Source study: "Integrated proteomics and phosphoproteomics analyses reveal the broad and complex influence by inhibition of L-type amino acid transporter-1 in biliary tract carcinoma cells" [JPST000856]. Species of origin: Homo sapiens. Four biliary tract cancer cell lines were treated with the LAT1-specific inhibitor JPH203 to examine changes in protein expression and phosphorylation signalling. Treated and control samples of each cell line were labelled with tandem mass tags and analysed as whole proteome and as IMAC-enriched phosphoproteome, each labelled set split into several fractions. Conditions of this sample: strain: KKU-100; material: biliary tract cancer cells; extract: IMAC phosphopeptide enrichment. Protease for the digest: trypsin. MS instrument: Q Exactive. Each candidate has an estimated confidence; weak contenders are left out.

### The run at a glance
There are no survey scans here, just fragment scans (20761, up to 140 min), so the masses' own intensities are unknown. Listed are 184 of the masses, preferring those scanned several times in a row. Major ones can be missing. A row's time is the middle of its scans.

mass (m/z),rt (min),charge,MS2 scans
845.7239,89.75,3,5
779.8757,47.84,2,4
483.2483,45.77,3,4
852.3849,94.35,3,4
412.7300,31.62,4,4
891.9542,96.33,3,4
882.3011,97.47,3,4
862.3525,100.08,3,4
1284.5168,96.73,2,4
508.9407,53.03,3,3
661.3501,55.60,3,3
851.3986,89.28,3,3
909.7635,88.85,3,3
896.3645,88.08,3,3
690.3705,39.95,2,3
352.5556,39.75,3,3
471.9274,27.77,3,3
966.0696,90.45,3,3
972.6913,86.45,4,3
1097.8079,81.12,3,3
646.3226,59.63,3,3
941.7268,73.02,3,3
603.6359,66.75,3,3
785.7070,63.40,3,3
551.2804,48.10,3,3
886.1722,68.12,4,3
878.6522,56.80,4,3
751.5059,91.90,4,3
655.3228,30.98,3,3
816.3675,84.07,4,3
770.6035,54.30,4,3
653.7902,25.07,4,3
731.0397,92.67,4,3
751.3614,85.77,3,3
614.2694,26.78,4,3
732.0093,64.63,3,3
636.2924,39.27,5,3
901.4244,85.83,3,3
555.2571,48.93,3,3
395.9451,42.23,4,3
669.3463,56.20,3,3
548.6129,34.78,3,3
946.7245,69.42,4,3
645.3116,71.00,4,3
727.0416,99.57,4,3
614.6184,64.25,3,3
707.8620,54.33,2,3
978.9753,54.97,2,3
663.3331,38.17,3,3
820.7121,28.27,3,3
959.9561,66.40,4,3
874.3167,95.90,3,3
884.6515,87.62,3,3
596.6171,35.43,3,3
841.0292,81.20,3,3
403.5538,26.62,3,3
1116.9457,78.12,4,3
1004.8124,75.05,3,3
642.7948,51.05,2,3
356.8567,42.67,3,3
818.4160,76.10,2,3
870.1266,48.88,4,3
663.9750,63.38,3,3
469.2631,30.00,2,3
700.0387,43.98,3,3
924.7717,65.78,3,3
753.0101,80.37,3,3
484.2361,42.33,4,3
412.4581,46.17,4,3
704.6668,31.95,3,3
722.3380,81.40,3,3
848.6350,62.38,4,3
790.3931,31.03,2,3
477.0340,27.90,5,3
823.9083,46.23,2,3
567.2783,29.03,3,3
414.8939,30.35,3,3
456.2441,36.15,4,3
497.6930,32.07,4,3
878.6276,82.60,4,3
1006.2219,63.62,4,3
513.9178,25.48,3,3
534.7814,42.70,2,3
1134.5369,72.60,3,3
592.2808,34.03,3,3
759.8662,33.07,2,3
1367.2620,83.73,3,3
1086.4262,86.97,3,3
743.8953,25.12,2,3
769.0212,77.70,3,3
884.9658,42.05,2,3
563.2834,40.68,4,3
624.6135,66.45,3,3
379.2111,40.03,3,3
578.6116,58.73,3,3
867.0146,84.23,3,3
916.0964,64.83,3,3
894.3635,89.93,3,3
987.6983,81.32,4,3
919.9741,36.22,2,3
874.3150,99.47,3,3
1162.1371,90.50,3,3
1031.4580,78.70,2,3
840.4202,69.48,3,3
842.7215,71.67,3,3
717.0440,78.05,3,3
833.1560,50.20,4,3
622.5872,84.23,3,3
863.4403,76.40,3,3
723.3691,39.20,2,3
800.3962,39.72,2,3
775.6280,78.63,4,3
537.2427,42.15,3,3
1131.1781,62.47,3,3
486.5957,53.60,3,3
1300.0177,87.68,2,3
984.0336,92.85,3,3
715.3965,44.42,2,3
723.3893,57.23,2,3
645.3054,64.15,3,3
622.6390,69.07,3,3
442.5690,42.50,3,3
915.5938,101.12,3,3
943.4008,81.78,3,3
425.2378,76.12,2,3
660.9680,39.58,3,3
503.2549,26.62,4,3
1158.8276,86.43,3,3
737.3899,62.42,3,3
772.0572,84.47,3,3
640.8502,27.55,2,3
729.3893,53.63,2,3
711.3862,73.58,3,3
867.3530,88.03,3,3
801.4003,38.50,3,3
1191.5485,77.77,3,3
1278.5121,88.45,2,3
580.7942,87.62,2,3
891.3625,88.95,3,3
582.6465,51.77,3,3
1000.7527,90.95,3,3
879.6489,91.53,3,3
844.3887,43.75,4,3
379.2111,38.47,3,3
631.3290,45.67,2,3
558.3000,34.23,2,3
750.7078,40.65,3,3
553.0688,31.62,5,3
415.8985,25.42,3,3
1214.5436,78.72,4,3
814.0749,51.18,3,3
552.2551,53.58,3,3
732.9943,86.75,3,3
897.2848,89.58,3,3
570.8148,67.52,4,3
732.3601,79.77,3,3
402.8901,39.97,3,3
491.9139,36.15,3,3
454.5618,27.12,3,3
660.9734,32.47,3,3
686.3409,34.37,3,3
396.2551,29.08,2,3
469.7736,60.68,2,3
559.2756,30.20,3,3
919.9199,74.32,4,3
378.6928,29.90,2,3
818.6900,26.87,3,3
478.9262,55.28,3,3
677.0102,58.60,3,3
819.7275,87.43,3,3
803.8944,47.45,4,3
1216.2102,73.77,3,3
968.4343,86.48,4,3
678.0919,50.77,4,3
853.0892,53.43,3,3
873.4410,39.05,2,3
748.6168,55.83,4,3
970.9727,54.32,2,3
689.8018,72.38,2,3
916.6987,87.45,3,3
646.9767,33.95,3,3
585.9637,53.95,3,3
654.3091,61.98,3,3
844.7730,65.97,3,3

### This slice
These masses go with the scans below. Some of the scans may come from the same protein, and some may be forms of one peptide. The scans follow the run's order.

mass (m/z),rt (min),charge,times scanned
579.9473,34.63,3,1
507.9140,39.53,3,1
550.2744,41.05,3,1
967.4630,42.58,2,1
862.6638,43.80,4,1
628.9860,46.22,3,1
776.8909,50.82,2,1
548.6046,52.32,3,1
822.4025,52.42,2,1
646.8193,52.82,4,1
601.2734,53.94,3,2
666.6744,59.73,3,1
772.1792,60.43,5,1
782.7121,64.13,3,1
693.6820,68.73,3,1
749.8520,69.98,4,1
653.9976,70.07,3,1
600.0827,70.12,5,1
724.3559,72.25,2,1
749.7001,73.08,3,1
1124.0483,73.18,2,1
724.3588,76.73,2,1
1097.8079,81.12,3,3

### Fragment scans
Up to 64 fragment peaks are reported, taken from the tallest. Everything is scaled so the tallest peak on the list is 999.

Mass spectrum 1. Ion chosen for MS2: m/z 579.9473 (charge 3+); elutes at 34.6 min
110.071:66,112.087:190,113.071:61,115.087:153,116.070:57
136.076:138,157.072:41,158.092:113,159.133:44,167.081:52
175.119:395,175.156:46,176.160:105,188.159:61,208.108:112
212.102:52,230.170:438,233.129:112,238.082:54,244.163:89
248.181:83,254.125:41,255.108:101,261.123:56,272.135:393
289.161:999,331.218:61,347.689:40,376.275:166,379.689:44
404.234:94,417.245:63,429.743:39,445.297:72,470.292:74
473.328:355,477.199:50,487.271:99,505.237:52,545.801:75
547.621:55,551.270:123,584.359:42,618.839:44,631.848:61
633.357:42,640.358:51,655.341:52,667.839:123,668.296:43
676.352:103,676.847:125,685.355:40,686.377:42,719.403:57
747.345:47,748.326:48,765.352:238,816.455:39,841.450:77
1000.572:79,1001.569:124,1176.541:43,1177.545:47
Ions assigned:
175.119 y1
289.161 y2
505.237 y4
668.296 y5
765.352 y6
331.218 b1
244.163 b2++
158.092 y1-NH3
272.135 y2-NH3
747.345 y6-H2O
748.326 y6-NH3
470.292 b2-NH3
633.357 b3-NH3
719.403 b4-H3PO4
618.839 b8-H3PO4++
676.352 b9-H3PO4++
233.129 internal-PY-CO
261.123 internal-PY
477.199 internal-PYTD
112.087 imm. R-NH3
136.076 imm. Y
230.170 whole tag
676.847 b9-H3PO4++ 13C
Peptide call: [TMT6plex]-TRYS[Phospho]RPYTDNR (confidence 99%)

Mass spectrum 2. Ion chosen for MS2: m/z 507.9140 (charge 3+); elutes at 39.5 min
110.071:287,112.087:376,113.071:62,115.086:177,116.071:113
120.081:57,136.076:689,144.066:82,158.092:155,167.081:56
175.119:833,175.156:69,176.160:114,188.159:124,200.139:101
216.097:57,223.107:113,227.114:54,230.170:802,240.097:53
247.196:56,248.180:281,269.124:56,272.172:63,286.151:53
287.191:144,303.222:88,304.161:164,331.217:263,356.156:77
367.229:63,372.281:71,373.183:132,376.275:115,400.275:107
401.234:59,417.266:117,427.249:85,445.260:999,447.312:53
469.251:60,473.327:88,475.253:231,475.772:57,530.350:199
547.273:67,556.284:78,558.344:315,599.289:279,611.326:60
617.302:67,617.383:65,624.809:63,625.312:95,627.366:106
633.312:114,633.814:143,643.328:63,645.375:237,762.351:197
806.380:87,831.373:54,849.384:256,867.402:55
Ions assigned:
175.119 y1
304.161 y2
331.217 b1
445.260 b2
558.344 b3
645.375 b4
158.092 y1-NH3
286.151 y2-H2O
373.183 y3-H3PO4
547.273 y9-H3PO4++
427.249 b2-H2O
627.366 b4-H2O
303.222 a1
417.266 a2
530.350 a3
617.383 a4
475.253 prec-H3PO4+++
112.087 imm. R-NH3
136.076 imm. Y
230.170 whole tag
Peptide call: [TMT6plex]-TNLSYSRS[Phospho]ER (confidence 85%); [TMT6plex]-TNLSYS[Phospho]RSER (confidence 10%)

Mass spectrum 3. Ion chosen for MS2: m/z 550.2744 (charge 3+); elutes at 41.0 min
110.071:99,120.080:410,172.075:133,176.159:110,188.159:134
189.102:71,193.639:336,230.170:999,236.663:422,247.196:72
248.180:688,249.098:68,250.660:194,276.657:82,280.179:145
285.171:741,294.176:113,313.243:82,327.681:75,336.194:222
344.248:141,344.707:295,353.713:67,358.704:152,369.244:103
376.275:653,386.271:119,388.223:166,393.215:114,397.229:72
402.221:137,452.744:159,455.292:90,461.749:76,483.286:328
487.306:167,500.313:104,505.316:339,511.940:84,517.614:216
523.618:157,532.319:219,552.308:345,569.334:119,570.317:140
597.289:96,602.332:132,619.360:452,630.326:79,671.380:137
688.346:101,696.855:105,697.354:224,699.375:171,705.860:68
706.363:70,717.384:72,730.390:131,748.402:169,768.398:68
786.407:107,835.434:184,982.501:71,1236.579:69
Ions assigned:
376.275 y1
505.316 y2
619.360 y3
748.402 y4
835.434 y5
982.501 y6
386.271 b1
193.639 b1++
500.313 b2
250.660 b2++
487.306 y2-H2O
602.332 y3-NH3
730.390 y4-H2O
483.286 b2-NH3
569.334 b3-H3PO4
285.171 b3-H3PO4++
358.704 b4-H3PO4++
402.221 b5-H3PO4++
517.614 prec-H3PO4+++
120.080 imm. F
230.170 whole tag
Peptide call: [TMT6plex]-RNS[Phospho]FSENEK[TMT6plex] (confidence 98%)

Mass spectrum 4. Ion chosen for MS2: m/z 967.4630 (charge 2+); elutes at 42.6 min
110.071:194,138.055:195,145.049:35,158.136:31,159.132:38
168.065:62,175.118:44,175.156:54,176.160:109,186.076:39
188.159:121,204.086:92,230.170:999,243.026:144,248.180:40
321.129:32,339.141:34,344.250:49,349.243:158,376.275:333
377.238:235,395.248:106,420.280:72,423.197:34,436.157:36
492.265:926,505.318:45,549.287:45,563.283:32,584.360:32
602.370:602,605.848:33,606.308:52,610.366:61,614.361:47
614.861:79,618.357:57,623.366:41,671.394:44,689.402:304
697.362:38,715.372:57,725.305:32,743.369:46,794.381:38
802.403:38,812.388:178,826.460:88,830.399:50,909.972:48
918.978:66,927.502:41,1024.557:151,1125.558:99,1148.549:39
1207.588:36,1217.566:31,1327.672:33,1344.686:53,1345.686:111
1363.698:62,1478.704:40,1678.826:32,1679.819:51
Ions assigned:
376.275 y1
505.318 y2
602.370 y3
689.402 y4
826.460 y5
927.502 y6
1024.557 y7
377.238 b1
492.265 b2
549.287 b3
606.308 b4
743.369 b5
584.360 y3-H2O
671.394 y4-H2O
1344.686 y11-H3PO4
812.388 b6-H3PO4
349.243 a1
715.372 a5
423.197 internal-PTHS
110.071 imm. H
230.170 whole tag
Peptide call: [TMT6plex]-FN[Deamidated]GGHS[Phospho]PTHSPEK[TMT6plex] (confidence 90%)

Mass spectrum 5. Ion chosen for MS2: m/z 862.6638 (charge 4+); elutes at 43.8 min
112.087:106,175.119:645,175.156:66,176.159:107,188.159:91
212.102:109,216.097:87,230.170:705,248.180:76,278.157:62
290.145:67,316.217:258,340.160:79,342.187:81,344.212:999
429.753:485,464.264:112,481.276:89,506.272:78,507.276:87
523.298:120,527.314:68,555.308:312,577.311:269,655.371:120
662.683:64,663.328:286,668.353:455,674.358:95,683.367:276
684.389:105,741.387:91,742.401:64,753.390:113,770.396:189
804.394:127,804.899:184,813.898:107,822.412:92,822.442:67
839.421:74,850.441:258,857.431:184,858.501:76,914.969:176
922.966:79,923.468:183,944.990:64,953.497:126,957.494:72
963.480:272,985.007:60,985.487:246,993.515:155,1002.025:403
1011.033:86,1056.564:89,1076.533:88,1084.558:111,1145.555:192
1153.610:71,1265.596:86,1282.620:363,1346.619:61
Ions assigned:
175.119 y1
290.145 y2
858.501 y5
429.753 y5++
344.212 b1
555.308 b3
683.367 b4
770.396 b5
857.431 b6
985.487 b7
1084.558 b8
1346.619 b10
464.264 y6-H3PO4++
1056.564 y7-H3PO4
1153.610 y8-H3PO4
577.311 y8-H3PO4++
953.497 y15-H3PO4++
1002.025 y16-H3PO4++
839.421 b6-H2O
1282.620 b10-CH4SO
316.217 a1
527.314 a3
655.371 a4
742.401 a5
957.494 a7
212.102 internal-PN
216.097 internal-QS
340.160 internal-PNQ
523.298 internal-PPTAR
684.389 internal-PK[TMT6plex]ND
112.087 imm. R-NH3
230.170 whole tag
Peptide call: [TMT6plex]-NPNQSSQVM[Oxidation]DPPTARPTEPES[Phospho]PK[TMT6plex]NDR via the M+1 peak (confidence 99%)

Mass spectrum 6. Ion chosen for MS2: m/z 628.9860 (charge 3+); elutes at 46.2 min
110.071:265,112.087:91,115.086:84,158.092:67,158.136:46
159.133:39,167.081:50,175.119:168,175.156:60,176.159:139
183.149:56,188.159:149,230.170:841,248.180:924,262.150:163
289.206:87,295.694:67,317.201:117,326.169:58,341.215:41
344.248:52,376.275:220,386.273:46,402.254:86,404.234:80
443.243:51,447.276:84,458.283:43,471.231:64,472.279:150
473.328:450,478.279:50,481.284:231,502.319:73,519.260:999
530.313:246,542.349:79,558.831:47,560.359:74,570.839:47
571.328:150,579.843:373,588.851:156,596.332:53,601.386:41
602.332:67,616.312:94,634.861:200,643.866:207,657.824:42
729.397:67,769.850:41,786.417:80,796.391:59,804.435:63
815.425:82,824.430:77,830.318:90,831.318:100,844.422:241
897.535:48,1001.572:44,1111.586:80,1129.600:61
Ions assigned:
376.275 y1
473.328 y2
560.359 y3
317.201 b1
404.234 b2
519.260 b3
616.312 b4
729.397 b5
844.422 b6
542.349 y3-H2O
472.279 y7-H3PO4++
634.861 y10-H3PO4++
657.824 b11-H3PO4++
289.206 a1
596.332 prec-H3PO4+++
326.169 internal-DPL
112.087 imm. R-NH3
230.170 whole tag
Peptide call: [TMT6plex]-SSDPLDS[Phospho]GTRSPK[TMT6plex] (confidence 40%); [TMT6plex]-SSDPLDSGTRS[Phospho]PK[TMT6plex] (confidence 35%); [TMT6plex]-SSDPLDSGT[Phospho]RSPK[TMT6plex] (confidence 25%)

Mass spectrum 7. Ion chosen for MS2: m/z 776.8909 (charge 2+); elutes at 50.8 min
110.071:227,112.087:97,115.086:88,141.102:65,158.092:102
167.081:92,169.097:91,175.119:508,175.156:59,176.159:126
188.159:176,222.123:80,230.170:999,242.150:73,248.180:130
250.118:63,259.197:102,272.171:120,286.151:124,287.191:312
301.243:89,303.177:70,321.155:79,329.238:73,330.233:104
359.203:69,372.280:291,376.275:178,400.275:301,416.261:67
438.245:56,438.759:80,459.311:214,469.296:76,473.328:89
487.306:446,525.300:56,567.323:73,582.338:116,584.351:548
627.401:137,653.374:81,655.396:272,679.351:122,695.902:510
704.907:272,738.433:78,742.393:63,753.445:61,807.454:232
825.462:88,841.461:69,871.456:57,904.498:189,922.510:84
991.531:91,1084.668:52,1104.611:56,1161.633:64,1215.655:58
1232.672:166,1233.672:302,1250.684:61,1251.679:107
Ions assigned:
175.119 y1
303.177 y2
416.261 y3
287.191 b1
400.275 b2
487.306 b3
655.396 b5
158.092 y1-NH3
286.151 y2-NH3
567.323 y5-NH3
653.374 y6-H3PO4
469.296 b3-H2O
738.433 b6-CH4SO
871.456 b7-H3PO4
259.197 a1
372.280 a2
459.311 a3
627.401 a5
112.087 imm. R-NH3
230.170 whole tag
Peptide call: [TMT6plex]-GLSPAM[Oxidation]S[Phospho]PALQR (confidence 65%); [TMT6plex]-GLS[Phospho]PAM[Oxidation]SPALQR (confidence 35%)

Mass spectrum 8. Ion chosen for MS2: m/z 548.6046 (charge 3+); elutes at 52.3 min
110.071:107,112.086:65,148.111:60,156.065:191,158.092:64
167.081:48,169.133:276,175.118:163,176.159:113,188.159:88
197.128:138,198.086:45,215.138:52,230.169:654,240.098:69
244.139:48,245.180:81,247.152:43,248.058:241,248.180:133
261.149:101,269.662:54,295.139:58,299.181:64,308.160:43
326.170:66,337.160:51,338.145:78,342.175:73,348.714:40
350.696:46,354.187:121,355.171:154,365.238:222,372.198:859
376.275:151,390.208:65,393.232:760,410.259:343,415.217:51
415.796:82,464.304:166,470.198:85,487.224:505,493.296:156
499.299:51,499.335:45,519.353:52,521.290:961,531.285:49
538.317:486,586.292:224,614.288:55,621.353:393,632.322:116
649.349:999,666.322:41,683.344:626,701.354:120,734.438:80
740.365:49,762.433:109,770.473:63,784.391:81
Ions assigned:
175.118 y1
390.208 y4
393.232 b1
521.290 b2
649.349 b3
158.092 y1-NH3
372.198 y4-H2O
632.322 b3-NH3
365.238 a1
493.296 a2
621.353 a3
112.086 imm. R-NH3
230.169 whole tag
Peptide call: [TMT6plex]-YQQNAEQYGGTR (confidence 90%)

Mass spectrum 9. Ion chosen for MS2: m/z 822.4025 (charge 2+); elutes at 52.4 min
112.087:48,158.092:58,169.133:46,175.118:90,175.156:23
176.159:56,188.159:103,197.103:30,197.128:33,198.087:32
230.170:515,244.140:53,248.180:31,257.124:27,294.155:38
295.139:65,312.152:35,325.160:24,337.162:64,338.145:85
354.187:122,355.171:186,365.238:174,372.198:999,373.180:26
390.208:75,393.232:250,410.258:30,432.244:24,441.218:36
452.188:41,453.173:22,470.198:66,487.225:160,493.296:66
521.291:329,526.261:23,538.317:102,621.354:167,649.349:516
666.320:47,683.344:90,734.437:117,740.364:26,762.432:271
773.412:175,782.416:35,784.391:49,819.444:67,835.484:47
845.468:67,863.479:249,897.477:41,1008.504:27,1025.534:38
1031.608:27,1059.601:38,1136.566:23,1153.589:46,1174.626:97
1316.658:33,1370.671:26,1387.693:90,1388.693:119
The same neutral mass as scan 8, at another charge and at about the same time. The peaks in common include that scan's b1, b2, b3, y1 and y4.
Ions assigned:
175.118 y1
390.208 y4
393.232 b1
521.291 b2
649.349 b3
158.092 y1-NH3
372.198 y4-H2O
373.180 y4-NH3
365.238 a1
493.296 a2
621.354 a3
257.124 internal-QQ
112.087 imm. R-NH3
230.170 whole tag
Peptide call: [TMT6plex]-YQQNAEQYGGTR (confidence 90%)

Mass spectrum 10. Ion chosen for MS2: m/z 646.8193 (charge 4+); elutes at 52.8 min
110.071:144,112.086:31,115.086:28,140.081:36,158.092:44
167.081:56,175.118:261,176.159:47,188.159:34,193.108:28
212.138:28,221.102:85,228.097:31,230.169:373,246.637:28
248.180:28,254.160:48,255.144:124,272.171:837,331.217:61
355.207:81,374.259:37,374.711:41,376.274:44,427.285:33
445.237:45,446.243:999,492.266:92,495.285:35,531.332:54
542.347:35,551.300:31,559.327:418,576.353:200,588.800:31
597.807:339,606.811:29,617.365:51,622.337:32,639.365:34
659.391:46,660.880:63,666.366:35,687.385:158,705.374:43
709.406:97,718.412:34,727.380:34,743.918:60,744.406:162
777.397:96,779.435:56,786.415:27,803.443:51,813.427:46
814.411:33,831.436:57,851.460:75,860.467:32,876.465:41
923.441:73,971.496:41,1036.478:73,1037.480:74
Ions assigned:
175.118 y1
272.171 y2
331.217 b1
446.243 b2
559.327 b3
687.385 b4
744.406 b5
831.436 b6
158.092 y1-NH3
254.160 y2-H2O
255.144 y2-NH3
355.207 y3-H3PO4
492.266 y4-H3PO4
246.637 y4-H3PO4++
777.397 y7-H3PO4
876.465 y8-H3PO4
617.365 y9-H3PO4++
660.880 y10-H3PO4++
709.406 y11-H3PO4++
727.380 b5-NH3
813.427 b6-H2O
814.411 b6-NH3
971.496 b8-H3PO4
531.332 a3
659.391 a4
803.443 a6
542.347 internal-PSK[TMT6plex]
110.071 imm. H
112.086 imm. R-NH3
230.169 whole tag
Peptide call: [TMT6plex]-TDLQGSAS[Phospho]PSK[TMT6plex]VEGVHT[Phospho]PR (confidence 98%)

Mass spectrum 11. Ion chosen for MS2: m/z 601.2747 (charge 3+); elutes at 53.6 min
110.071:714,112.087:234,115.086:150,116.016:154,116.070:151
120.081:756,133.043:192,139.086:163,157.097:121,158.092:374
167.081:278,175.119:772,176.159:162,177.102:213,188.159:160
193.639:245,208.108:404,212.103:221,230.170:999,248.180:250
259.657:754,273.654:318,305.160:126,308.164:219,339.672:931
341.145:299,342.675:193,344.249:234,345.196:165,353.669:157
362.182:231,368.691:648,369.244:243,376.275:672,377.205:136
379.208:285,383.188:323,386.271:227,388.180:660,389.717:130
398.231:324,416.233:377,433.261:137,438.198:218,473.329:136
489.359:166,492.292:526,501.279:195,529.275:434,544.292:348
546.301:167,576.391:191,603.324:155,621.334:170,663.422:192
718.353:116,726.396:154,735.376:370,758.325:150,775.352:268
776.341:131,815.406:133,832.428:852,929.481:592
Ions assigned:
175.119 y1
379.208 y3
492.292 y4
621.334 y5
735.376 y6
832.428 y7
929.481 y8
386.271 b1
193.639 b1++
546.301 b2
273.654 b2++
353.669 b3++
158.092 y1-NH3
305.160 y2-NH3
362.182 y3-NH3
603.324 y5-H2O
718.353 y6-NH3
815.406 y7-NH3
529.275 b2-NH3
775.352 b4-H3PO4
388.180 b4-H3PO4++
341.145 internal-PNE
438.198 internal-PPNE
112.087 imm. R-NH3
120.081 imm. F
133.043 imm. C(cam)
230.170 whole tag
Peptide call: [TMT6plex]-RC[Carbamidomethyl]C[Carbamidomethyl]S[Phospho]PPNELGFR (confidence 99%)

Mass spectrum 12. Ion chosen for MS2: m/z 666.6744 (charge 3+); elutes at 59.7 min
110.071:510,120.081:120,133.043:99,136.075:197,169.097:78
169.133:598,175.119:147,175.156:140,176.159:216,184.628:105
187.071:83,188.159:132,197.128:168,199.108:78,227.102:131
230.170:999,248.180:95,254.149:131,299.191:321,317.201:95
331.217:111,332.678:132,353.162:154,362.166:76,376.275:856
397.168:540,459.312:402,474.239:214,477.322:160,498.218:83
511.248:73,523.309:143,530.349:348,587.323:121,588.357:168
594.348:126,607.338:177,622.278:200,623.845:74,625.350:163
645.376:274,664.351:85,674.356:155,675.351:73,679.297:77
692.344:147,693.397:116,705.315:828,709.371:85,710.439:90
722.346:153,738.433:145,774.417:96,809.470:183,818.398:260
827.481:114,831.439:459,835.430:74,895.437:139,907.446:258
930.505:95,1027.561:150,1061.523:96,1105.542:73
Ions assigned:
376.275 y1
523.309 y2
594.348 y3
709.371 y4
895.437 y6
397.168 b1
622.278 b3
907.446 b6
459.312 y2-CH4SO
530.349 y3-CH4SO
645.376 y4-CH4SO
692.344 y4-NH3
774.417 y5-CH4SO
831.439 y6-CH4SO
930.505 y7-CH4SO
1027.561 y8-CH4SO
625.350 b4-H3PO4
705.315 b4-H2O
738.433 b5-H3PO4
818.398 b5-H2O
809.470 b6-H3PO4
254.149 internal-PVG
498.218 internal-PVGED
230.170 whole tag
Peptide call: [TMT6plex]-S[Phospho]PQTLAPVGEDAM[Oxidation]K[TMT6plex] (confidence 99%)

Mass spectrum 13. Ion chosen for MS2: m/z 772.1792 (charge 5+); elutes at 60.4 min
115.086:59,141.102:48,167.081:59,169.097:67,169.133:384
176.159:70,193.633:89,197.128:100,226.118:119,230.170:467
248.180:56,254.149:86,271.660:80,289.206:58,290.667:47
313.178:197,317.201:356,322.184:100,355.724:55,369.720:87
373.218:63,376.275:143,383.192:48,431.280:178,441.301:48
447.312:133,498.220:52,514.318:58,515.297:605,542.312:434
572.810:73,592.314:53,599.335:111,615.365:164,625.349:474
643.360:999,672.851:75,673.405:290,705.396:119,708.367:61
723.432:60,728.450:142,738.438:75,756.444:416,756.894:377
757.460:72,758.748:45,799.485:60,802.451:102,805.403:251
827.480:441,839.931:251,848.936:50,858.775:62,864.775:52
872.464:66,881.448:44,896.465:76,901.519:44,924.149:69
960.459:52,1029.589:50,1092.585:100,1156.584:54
Ions assigned:
376.275 y1
447.312 y2
673.405 y4
802.451 y5
1029.589 y7
515.297 y7++
572.810 y8++
672.851 y10++
708.367 y11++
756.894 y12++
317.201 b1
542.312 b3
643.360 b4
756.444 b5
827.480 b6
839.931 y14-H3PO4++
625.349 b4-H2O
738.438 b5-H2O
289.206 a1
514.318 a3
615.365 a4
728.450 a5
799.485 a6
141.102 internal-AP-CO
169.097 internal-AP
169.133 internal-PV-CO
197.128 internal-PV
226.118 internal-PQ
254.149 internal-PVG
383.192 internal-PVGE
498.220 internal-PVGED
230.170 whole tag
Peptide call: [TMT6plex]-SPQTLAPVGEDAM[Oxidation]K[TMT6plex]T[Phospho]PS[Phospho]PAAEDAREPEAK[TMT6plex] (confidence 99%)

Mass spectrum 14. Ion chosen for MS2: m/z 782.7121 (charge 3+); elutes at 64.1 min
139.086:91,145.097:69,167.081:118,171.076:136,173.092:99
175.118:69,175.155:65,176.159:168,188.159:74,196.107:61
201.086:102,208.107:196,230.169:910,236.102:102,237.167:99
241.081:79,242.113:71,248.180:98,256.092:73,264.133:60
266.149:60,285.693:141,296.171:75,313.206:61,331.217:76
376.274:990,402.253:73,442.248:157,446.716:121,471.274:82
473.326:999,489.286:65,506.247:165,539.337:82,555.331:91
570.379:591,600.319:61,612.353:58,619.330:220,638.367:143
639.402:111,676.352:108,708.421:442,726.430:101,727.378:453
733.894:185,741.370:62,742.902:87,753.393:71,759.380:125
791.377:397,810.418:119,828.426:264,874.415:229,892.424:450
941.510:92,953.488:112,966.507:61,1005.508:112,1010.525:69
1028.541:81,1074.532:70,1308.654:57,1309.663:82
Ions assigned:
376.274 y1
473.326 y2
237.167 y2++
570.379 y3
285.693 y3++
506.247 b2
619.330 b3
676.352 b4
791.377 b5
892.424 b6
1005.508 b7
639.402 y4-H3PO4
726.430 y5-H3PO4
442.248 b2-CH4SO
555.331 b3-CH4SO
612.353 b4-CH4SO
727.378 b5-CH4SO
828.426 b6-CH4SO
874.415 b6-H2O
941.510 b7-CH4SO
1028.541 b8-CH4SO
1074.532 b8-H2O
145.097 internal-TA-CO
173.092 internal-TA
201.086 internal-AE
230.169 whole tag
Peptide call: [TMT6plex]-M[Oxidation]EIGDTLSTAEESS[Phospho]PPK[TMT6plex] (confidence 90%); [TMT6plex]-M[Oxidation]EIGDTLSTAEES[Phospho]SPPK[TMT6plex] (confidence 10%)

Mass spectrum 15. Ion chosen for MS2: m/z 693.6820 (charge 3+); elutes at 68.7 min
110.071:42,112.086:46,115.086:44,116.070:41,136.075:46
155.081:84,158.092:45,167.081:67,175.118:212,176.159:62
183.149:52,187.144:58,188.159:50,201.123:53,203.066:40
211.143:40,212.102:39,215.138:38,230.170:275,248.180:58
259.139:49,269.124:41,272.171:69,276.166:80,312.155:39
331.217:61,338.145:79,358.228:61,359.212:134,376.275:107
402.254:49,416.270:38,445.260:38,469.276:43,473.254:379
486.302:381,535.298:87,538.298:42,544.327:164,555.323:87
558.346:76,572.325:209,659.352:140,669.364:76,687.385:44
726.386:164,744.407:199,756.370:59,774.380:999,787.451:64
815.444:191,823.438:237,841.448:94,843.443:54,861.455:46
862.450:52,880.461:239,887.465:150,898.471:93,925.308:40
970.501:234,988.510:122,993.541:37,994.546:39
Ions assigned:
175.118 y1
276.166 y2
486.302 y4
359.212 b1
473.254 b2
572.325 b3
659.352 b4
774.380 b5
887.465 b6
988.510 b7
158.092 y1-NH3
259.139 y2-NH3
469.276 y4-NH3
555.323 y5-H3PO4
669.364 y6-H3PO4
726.386 y7-H3PO4
823.438 y8-H3PO4
880.461 y9-H3PO4
993.541 y10-H3PO4
756.370 b5-H2O
970.501 b7-H2O
331.217 a1
445.260 a2
544.327 a3
155.081 internal-GP
183.149 internal-PI-CO
187.144 internal-LT-CO
203.066 internal-SD
211.143 internal-PI
212.102 internal-GPG
215.138 internal-LT
269.124 internal-PGN
112.086 imm. R-NH3
230.170 whole tag
994.546 y10-H3PO4 13C
Peptide call: [TMT6plex]-ENVSDLTLGPGNS[Phospho]PITR (confidence 99%)

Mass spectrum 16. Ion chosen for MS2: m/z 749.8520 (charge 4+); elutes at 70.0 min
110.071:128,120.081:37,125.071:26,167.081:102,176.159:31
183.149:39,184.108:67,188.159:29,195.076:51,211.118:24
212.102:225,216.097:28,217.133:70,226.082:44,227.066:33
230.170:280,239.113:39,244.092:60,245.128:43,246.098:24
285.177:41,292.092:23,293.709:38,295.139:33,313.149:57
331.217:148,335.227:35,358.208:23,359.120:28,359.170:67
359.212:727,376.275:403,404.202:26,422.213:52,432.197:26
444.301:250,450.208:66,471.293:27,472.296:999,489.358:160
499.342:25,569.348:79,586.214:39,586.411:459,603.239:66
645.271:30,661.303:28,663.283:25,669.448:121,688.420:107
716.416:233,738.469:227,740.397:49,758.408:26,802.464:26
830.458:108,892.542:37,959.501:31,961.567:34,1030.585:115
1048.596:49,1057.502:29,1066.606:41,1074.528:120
Ions assigned:
376.275 y1
489.358 y2
586.411 y3
293.709 y3++
359.212 b1
472.296 b2
569.348 b3
716.416 b4
830.458 b5
959.501 b6
1074.528 b7
669.448 y4-H3PO4
335.227 y4-H3PO4++
1057.502 b7-NH3
331.217 a1
444.301 a2
688.420 a4
802.464 a5
184.108 internal-PN-CO
211.118 internal-TH-CO
212.102 internal-PN
216.097 internal-NT
217.133 internal-PF-CO
226.082 internal-NE-H2O
239.113 internal-TH
244.092 internal-NE
245.128 internal-PF
295.139 internal-PNT-H2O
313.149 internal-PNT
359.120 internal-NED
359.170 internal-PFN
450.208 internal-PNTH
603.239 internal-PFNED
661.303 internal-PNPNTH
110.071 imm. H
120.081 imm. F
230.170 whole tag
Peptide call: [TMT6plex]-EIPFNEDPNPNTHSS[Phospho]GPST[Phospho]PLK[TMT6plex] (confidence 30%); [TMT6plex]-EIPFNEDPNPNTHS[Phospho]SGPST[Phospho]PLK[TMT6plex] (confidence 30%); [TMT6plex]-EIPFNEDPNPNTHSSGPS[Phospho]T[Phospho]PLK[TMT6plex] (confidence 20%); [TMT6plex]-EIPFNEDPNPNT[Phospho]HSSGPST[Phospho]PLK[TMT6plex] (confidence 15%)

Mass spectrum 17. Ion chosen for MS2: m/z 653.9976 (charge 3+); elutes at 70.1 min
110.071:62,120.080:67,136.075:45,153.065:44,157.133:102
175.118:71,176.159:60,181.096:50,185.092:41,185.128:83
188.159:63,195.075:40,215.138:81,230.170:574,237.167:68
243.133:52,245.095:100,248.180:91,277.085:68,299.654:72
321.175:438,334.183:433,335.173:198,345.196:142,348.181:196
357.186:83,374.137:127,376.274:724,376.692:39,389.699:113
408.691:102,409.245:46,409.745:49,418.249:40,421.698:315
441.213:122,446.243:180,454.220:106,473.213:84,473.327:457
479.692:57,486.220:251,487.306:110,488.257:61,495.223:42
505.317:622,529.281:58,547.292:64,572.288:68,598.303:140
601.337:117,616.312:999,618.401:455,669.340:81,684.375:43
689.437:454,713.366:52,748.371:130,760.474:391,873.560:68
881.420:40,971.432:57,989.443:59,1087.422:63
Ions assigned:
376.274 y1
505.317 y2
618.401 y3
689.437 y4
760.474 y5
873.560 y6
345.196 b1
446.243 b2
547.292 b3
1087.422 b7
487.306 y2-H2O
529.281 b3-H2O
616.312 b4-H3PO4
713.366 b5-H3PO4
989.443 b7-H3PO4
418.249 a2
157.133 internal-LA-CO
185.128 internal-LA
215.138 internal-EL-CO
243.133 internal-EL
245.095 internal-PM[Oxidation]
277.085 internal-M[Oxidation]E
374.137 internal-PM[Oxidation]E
230.170 whole tag
Peptide call: [TMT6plex]-DTTS[Phospho]PM[Oxidation]ELAALEK[TMT6plex] (confidence 98%)

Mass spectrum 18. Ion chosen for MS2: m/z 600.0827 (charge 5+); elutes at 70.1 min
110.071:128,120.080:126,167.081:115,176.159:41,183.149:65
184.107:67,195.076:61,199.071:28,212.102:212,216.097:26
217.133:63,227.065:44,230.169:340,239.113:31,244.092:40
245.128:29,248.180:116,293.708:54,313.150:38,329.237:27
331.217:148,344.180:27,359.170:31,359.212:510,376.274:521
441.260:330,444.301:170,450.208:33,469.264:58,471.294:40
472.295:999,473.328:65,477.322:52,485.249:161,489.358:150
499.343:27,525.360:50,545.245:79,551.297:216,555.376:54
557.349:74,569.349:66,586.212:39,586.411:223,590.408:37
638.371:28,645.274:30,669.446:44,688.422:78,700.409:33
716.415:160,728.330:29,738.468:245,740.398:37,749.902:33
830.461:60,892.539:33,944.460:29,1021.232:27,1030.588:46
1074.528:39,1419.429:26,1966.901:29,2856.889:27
Ions assigned:
376.274 y1
489.358 y2
586.411 y3
293.708 y3++
359.212 b1
472.295 b2
569.349 b3
716.415 b4
830.461 b5
1074.528 b7
669.446 y4-H3PO4
331.217 a1
444.301 a2
688.422 a4
184.107 internal-PN-CO
212.102 internal-PN
216.097 internal-NT
217.133 internal-PF-CO
239.113 internal-TH
244.092 internal-NE
245.128 internal-PF
313.150 internal-PNT
359.170 internal-PFN
450.208 internal-PNTH
110.071 imm. H
120.080 imm. F
230.169 whole tag
Peptide call: [TMT6plex]-EIPFNEDPNPNTHSS[Phospho]GPST[Phospho]PLK[TMT6plex] (confidence 25%); [TMT6plex]-EIPFNEDPNPNTHS[Phospho]SGPST[Phospho]PLK[TMT6plex] (confidence 25%); [TMT6plex]-EIPFNEDPNPNTHSSGPS[Phospho]T[Phospho]PLK[TMT6plex] (confidence 20%); [TMT6plex]-EIPFNEDPNPNT[Phospho]HSSGPST[Phospho]PLK[TMT6plex] (confidence 15%); another sequence or form (confidence 15%)

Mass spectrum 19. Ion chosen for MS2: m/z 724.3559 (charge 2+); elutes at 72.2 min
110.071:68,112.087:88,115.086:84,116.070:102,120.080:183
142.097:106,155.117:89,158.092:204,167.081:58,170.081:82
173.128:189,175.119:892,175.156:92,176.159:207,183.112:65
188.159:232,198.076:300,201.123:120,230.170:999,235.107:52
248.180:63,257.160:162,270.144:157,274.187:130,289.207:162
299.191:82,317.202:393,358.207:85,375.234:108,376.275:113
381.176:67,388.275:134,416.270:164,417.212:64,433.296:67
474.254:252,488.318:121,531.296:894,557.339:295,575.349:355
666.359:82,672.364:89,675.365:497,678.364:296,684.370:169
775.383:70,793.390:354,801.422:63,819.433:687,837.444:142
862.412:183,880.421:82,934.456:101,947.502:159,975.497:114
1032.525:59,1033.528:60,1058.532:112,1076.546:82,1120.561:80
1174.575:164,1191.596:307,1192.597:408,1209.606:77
Ions assigned:
175.119 y1
274.187 y2
375.234 y3
488.318 y4
317.202 b1
416.270 b2
531.296 b3
678.364 b4
793.390 b5
158.092 y1-NH3
257.160 y2-NH3
358.207 y3-NH3
557.339 y5-H3PO4
672.364 y6-H3PO4
819.433 y7-H3PO4
934.456 y8-H3PO4
1033.528 y9-H3PO4
775.383 b5-H2O
862.412 b6-H3PO4
975.497 b7-H3PO4
1076.546 b8-H3PO4
289.207 a1
388.275 a2
675.365 prec-H3PO4++
173.128 internal-TV-CO
183.112 internal-TV-H2O
201.123 internal-TV
112.087 imm. R-NH3
120.080 imm. F
230.170 whole tag
Peptide call: [TMT6plex]-SVDFDS[Phospho]LTVR (confidence 99%)

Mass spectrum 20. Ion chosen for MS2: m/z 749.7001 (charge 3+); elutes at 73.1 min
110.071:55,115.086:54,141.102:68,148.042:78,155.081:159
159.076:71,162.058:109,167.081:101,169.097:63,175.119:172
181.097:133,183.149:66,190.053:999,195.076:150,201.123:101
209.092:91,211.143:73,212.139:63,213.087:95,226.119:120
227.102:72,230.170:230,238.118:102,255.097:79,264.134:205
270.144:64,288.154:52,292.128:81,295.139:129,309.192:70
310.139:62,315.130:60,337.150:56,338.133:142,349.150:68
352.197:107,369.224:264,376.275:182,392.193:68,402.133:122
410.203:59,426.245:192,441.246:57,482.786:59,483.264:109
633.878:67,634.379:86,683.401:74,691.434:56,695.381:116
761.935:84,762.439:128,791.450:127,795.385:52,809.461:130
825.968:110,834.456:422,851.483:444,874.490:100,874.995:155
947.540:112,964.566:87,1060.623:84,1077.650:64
Ions assigned:
175.119 y1
369.224 y3
851.483 y8
426.245 y8++
964.566 y9
482.786 y9++
1077.650 y10
761.935 y15++
825.968 y17++
874.490 y18++
190.053 b1
352.197 y3-NH3
834.456 y8-NH3
947.540 y9-NH3
1060.623 y10-NH3
255.097 b2-CH4SO
402.133 b3-H3PO4
162.058 a1
141.102 internal-PA-CO
155.081 internal-PG
159.076 internal-AS
169.097 internal-PA
183.149 internal-LP-CO
201.123 internal-SL
211.143 internal-LP
226.119 internal-PGA
270.144 internal-SSL-H2O
288.154 internal-SSL
483.264 internal-PAASR
762.439 y15++ 13C
874.995 y18++ 13C
Peptide call: [Acetyl]-M[Oxidation]ET[Phospho]PGASASSLLLPAASRPPR (confidence 99%)

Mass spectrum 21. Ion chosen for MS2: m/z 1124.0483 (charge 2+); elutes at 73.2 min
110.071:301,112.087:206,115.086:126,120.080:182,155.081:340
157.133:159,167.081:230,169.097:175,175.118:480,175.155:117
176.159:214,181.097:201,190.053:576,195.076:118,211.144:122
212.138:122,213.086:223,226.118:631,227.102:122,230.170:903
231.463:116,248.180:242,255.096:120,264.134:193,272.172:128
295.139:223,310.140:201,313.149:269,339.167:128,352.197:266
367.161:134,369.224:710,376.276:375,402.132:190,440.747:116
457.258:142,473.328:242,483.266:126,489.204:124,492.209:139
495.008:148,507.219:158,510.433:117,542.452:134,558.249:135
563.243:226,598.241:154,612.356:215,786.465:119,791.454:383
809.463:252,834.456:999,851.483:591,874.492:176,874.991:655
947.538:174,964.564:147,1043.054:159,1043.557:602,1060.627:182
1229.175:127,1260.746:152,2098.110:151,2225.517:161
Same neutral mass as scan 20, at another charge and at about the same time. Shared peaks include that scan's b1, y1, y3, y8, y9 and y18++.
Ions assigned:
175.118 y1
272.172 y2
369.224 y3
612.356 y5
851.483 y8
964.564 y9
874.492 y18++
190.053 b1
352.197 y3-NH3
834.456 y8-NH3
947.538 y9-NH3
1060.627 y10-NH3
1260.746 y12-NH3
255.096 b2-CH4SO
402.132 b3-H3PO4
226.118 internal-PGA
313.149 internal-PGAS
483.266 internal-PAASR
112.087 imm. R-NH3
Peptide call: [Acetyl]-M[Oxidation]ET[Phospho]PGASASSLLLPAASRPPR (confidence 85%); another sequence or form (confidence 15%)

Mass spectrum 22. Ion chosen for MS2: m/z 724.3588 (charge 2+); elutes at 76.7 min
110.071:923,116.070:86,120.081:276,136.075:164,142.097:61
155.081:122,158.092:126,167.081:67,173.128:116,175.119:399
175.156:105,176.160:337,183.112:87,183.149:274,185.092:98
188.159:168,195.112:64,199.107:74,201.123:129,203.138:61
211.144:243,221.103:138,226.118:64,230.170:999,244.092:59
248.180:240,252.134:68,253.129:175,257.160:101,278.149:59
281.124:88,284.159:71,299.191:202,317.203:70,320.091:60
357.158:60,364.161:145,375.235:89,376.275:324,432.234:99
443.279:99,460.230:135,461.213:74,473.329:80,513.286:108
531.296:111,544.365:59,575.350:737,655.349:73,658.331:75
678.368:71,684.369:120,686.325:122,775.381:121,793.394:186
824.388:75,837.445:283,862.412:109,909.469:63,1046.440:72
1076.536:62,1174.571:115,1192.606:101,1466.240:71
Ions assigned:
175.119 y1
375.235 y3
575.350 y5
837.445 y7
158.092 y1-NH3
257.160 y2-NH3
513.286 b3-H3PO4
775.381 b5-H3PO4
862.412 b6-H3PO4
1076.536 b8-H3PO4
120.081 imm. F
230.170 whole tag
Peptide call: [TMT6plex]-S[Phospho]VDFDSLTVR (confidence 98%)

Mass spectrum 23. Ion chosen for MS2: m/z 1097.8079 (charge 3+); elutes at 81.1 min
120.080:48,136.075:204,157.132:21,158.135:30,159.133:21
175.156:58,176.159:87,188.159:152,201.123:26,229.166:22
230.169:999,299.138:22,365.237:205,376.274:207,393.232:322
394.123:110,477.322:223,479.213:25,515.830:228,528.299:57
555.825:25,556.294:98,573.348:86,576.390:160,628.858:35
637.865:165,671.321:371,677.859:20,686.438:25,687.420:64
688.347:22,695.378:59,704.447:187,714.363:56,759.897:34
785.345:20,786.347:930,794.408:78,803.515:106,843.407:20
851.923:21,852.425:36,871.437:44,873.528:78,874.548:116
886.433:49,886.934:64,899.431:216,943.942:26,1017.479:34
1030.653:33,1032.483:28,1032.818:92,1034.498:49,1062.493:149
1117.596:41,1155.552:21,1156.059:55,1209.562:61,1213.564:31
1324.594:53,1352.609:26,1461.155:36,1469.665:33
Ions assigned:
376.274 y1
477.322 y2
576.390 y3
704.447 y4
803.515 y5
874.548 y6
1030.653 y7
515.830 y7++
573.348 y8++
637.865 y9++
695.378 y10++
759.897 y11++
393.232 b1
556.294 b2
671.321 b3
786.347 b4
899.431 b5
1062.493 b6
1209.562 b7
1324.594 b8
686.438 y4-H2O
687.420 y4-NH3
628.858 y9-H2O++
794.408 y12-H3PO4++
851.923 y13-H3PO4++
365.237 a1
528.299 a2
871.437 a5
1034.498 a6
201.123 internal-VT
394.123 internal-YDD
120.080 imm. F
136.075 imm. Y
230.169 whole tag
852.425 y13-H3PO4++ 13C
Peptide call: [TMT6plex]-YYDDIYFDS[Phospho]DS[Phospho]EDEDRAVQVTK[TMT6plex] (confidence 99%)

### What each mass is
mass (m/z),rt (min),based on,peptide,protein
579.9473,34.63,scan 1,[TMT6plex]-TRYS[Phospho]RPYTDNR,SETD2
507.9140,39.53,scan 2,[TMT6plex]-TNLSYSRS[Phospho]ER (site uncertain),SETD2
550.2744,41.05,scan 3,[TMT6plex]-RNS[Phospho]FSENEK[TMT6plex],CWC22
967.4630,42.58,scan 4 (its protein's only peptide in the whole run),[TMT6plex]-FN[Deamidated]GGHS[Phospho]PTHSPEK[TMT6plex],CD2AP (rests on one peptide)
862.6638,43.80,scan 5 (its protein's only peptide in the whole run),[TMT6plex]-NPNQSSQVM[Oxidation]DPPTARPTEPES[Phospho]PK[TMT6plex]NDR via the M+1 peak,TNIP1 (rests on one peptide)
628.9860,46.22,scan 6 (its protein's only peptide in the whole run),[TMT6plex]-SSDPLDS[Phospho]GTRSPK[TMT6plex] (site uncertain),SYNJ2 (rests on one peptide)
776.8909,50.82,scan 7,[TMT6plex]-GLSPAM[Oxidation]S[Phospho]PALQR (site uncertain),ESS2
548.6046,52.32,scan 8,[TMT6plex]-YQQNAEQYGGTR,SETD2
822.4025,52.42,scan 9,[TMT6plex]-YQQNAEQYGGTR,SETD2
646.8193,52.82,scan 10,[TMT6plex]-TDLQGSAS[Phospho]PSK[TMT6plex]VEGVHT[Phospho]PR,PACS1
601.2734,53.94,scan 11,[TMT6plex]-RC[Carbamidomethyl]C[Carbamidomethyl]S[Phospho]PPNELGFR,SETD2
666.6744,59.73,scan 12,[TMT6plex]-S[Phospho]PQTLAPVGEDAM[Oxidation]K[TMT6plex],SYMPK
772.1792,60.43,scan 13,[TMT6plex]-SPQTLAPVGEDAM[Oxidation]K[TMT6plex]T[Phospho]PS[Phospho]PAAEDAREPEAK[TMT6plex],SYMPK
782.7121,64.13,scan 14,[TMT6plex]-M[Oxidation]EIGDTLSTAEESS[Phospho]PPK[TMT6plex] (site uncertain),SETD2
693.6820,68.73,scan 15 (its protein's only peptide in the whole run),[TMT6plex]-ENVSDLTLGPGNS[Phospho]PITR,AMMECR1L (rests on one peptide)
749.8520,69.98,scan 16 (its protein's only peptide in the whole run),[TMT6plex]-EIPFNEDPNPNTHSS[Phospho]GPST[Phospho]PLK[TMT6plex] (site uncertain),C2CD5 (rests on one peptide)
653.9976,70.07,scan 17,[TMT6plex]-DTTS[Phospho]PM[Oxidation]ELAALEK[TMT6plex],PACS1
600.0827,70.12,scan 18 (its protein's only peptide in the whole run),[TMT6plex]-EIPFNEDPNPNTHSS[Phospho]GPST[Phospho]PLK[TMT6plex] (site uncertain),C2CD5 (rests on one peptide)
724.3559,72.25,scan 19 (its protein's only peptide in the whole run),[TMT6plex]-SVDFDS[Phospho]LTVR,CD2AP (rests on one peptide)
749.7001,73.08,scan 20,[Acetyl]-M[Oxidation]ET[Phospho]PGASASSLLLPAASRPPR,ESS2
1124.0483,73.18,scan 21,[Acetyl]-M[Oxidation]ET[Phospho]PGASASSLLLPAASRPPR,ESS2
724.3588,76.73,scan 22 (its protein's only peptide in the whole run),[TMT6plex]-S[Phospho]VDFDSLTVR,CD2AP (rests on one peptide)
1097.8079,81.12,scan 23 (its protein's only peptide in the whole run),[TMT6plex]-YYDDIYFDS[Phospho]DS[Phospho]EDEDRAVQVTK[TMT6plex],EAPP (rests on one peptide)

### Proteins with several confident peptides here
- Scans 1, 2, 8, 9, 11 and 14: 5 peptides of Histone-lysine N-methyltransferase SETD2 (SETD2, Q9BYW2). These scans cover residues 118-134, 415-424, 444-454, 529-540 and 1286-1297 of its 2564 residues.
- Scans 4, 19 and 22: 2 peptides of CD2-associated protein (CD2AP, Q9Y5K6). These scans cover residues 458-467 and 505-517 of its 639 residues.
- Scans 7, 20 and 21: 2 peptides of Splicing factor ESS-2 homolog (ESS2, Q96DF8). These scans cover residues 1-21 and 389-400 of its 476 residues.
- Scans 10 and 17: 2 peptides of Phosphofurin acidic cluster sorting protein 1 (PACS1, Q6VY07). These scans cover residues 427-439 and 488-506 of its 963 residues.
- Scans 12 and 13: 2 peptides of Symplekin (SYMPK, Q92797). These scans cover residues 1243-1271 of its 1274 residues.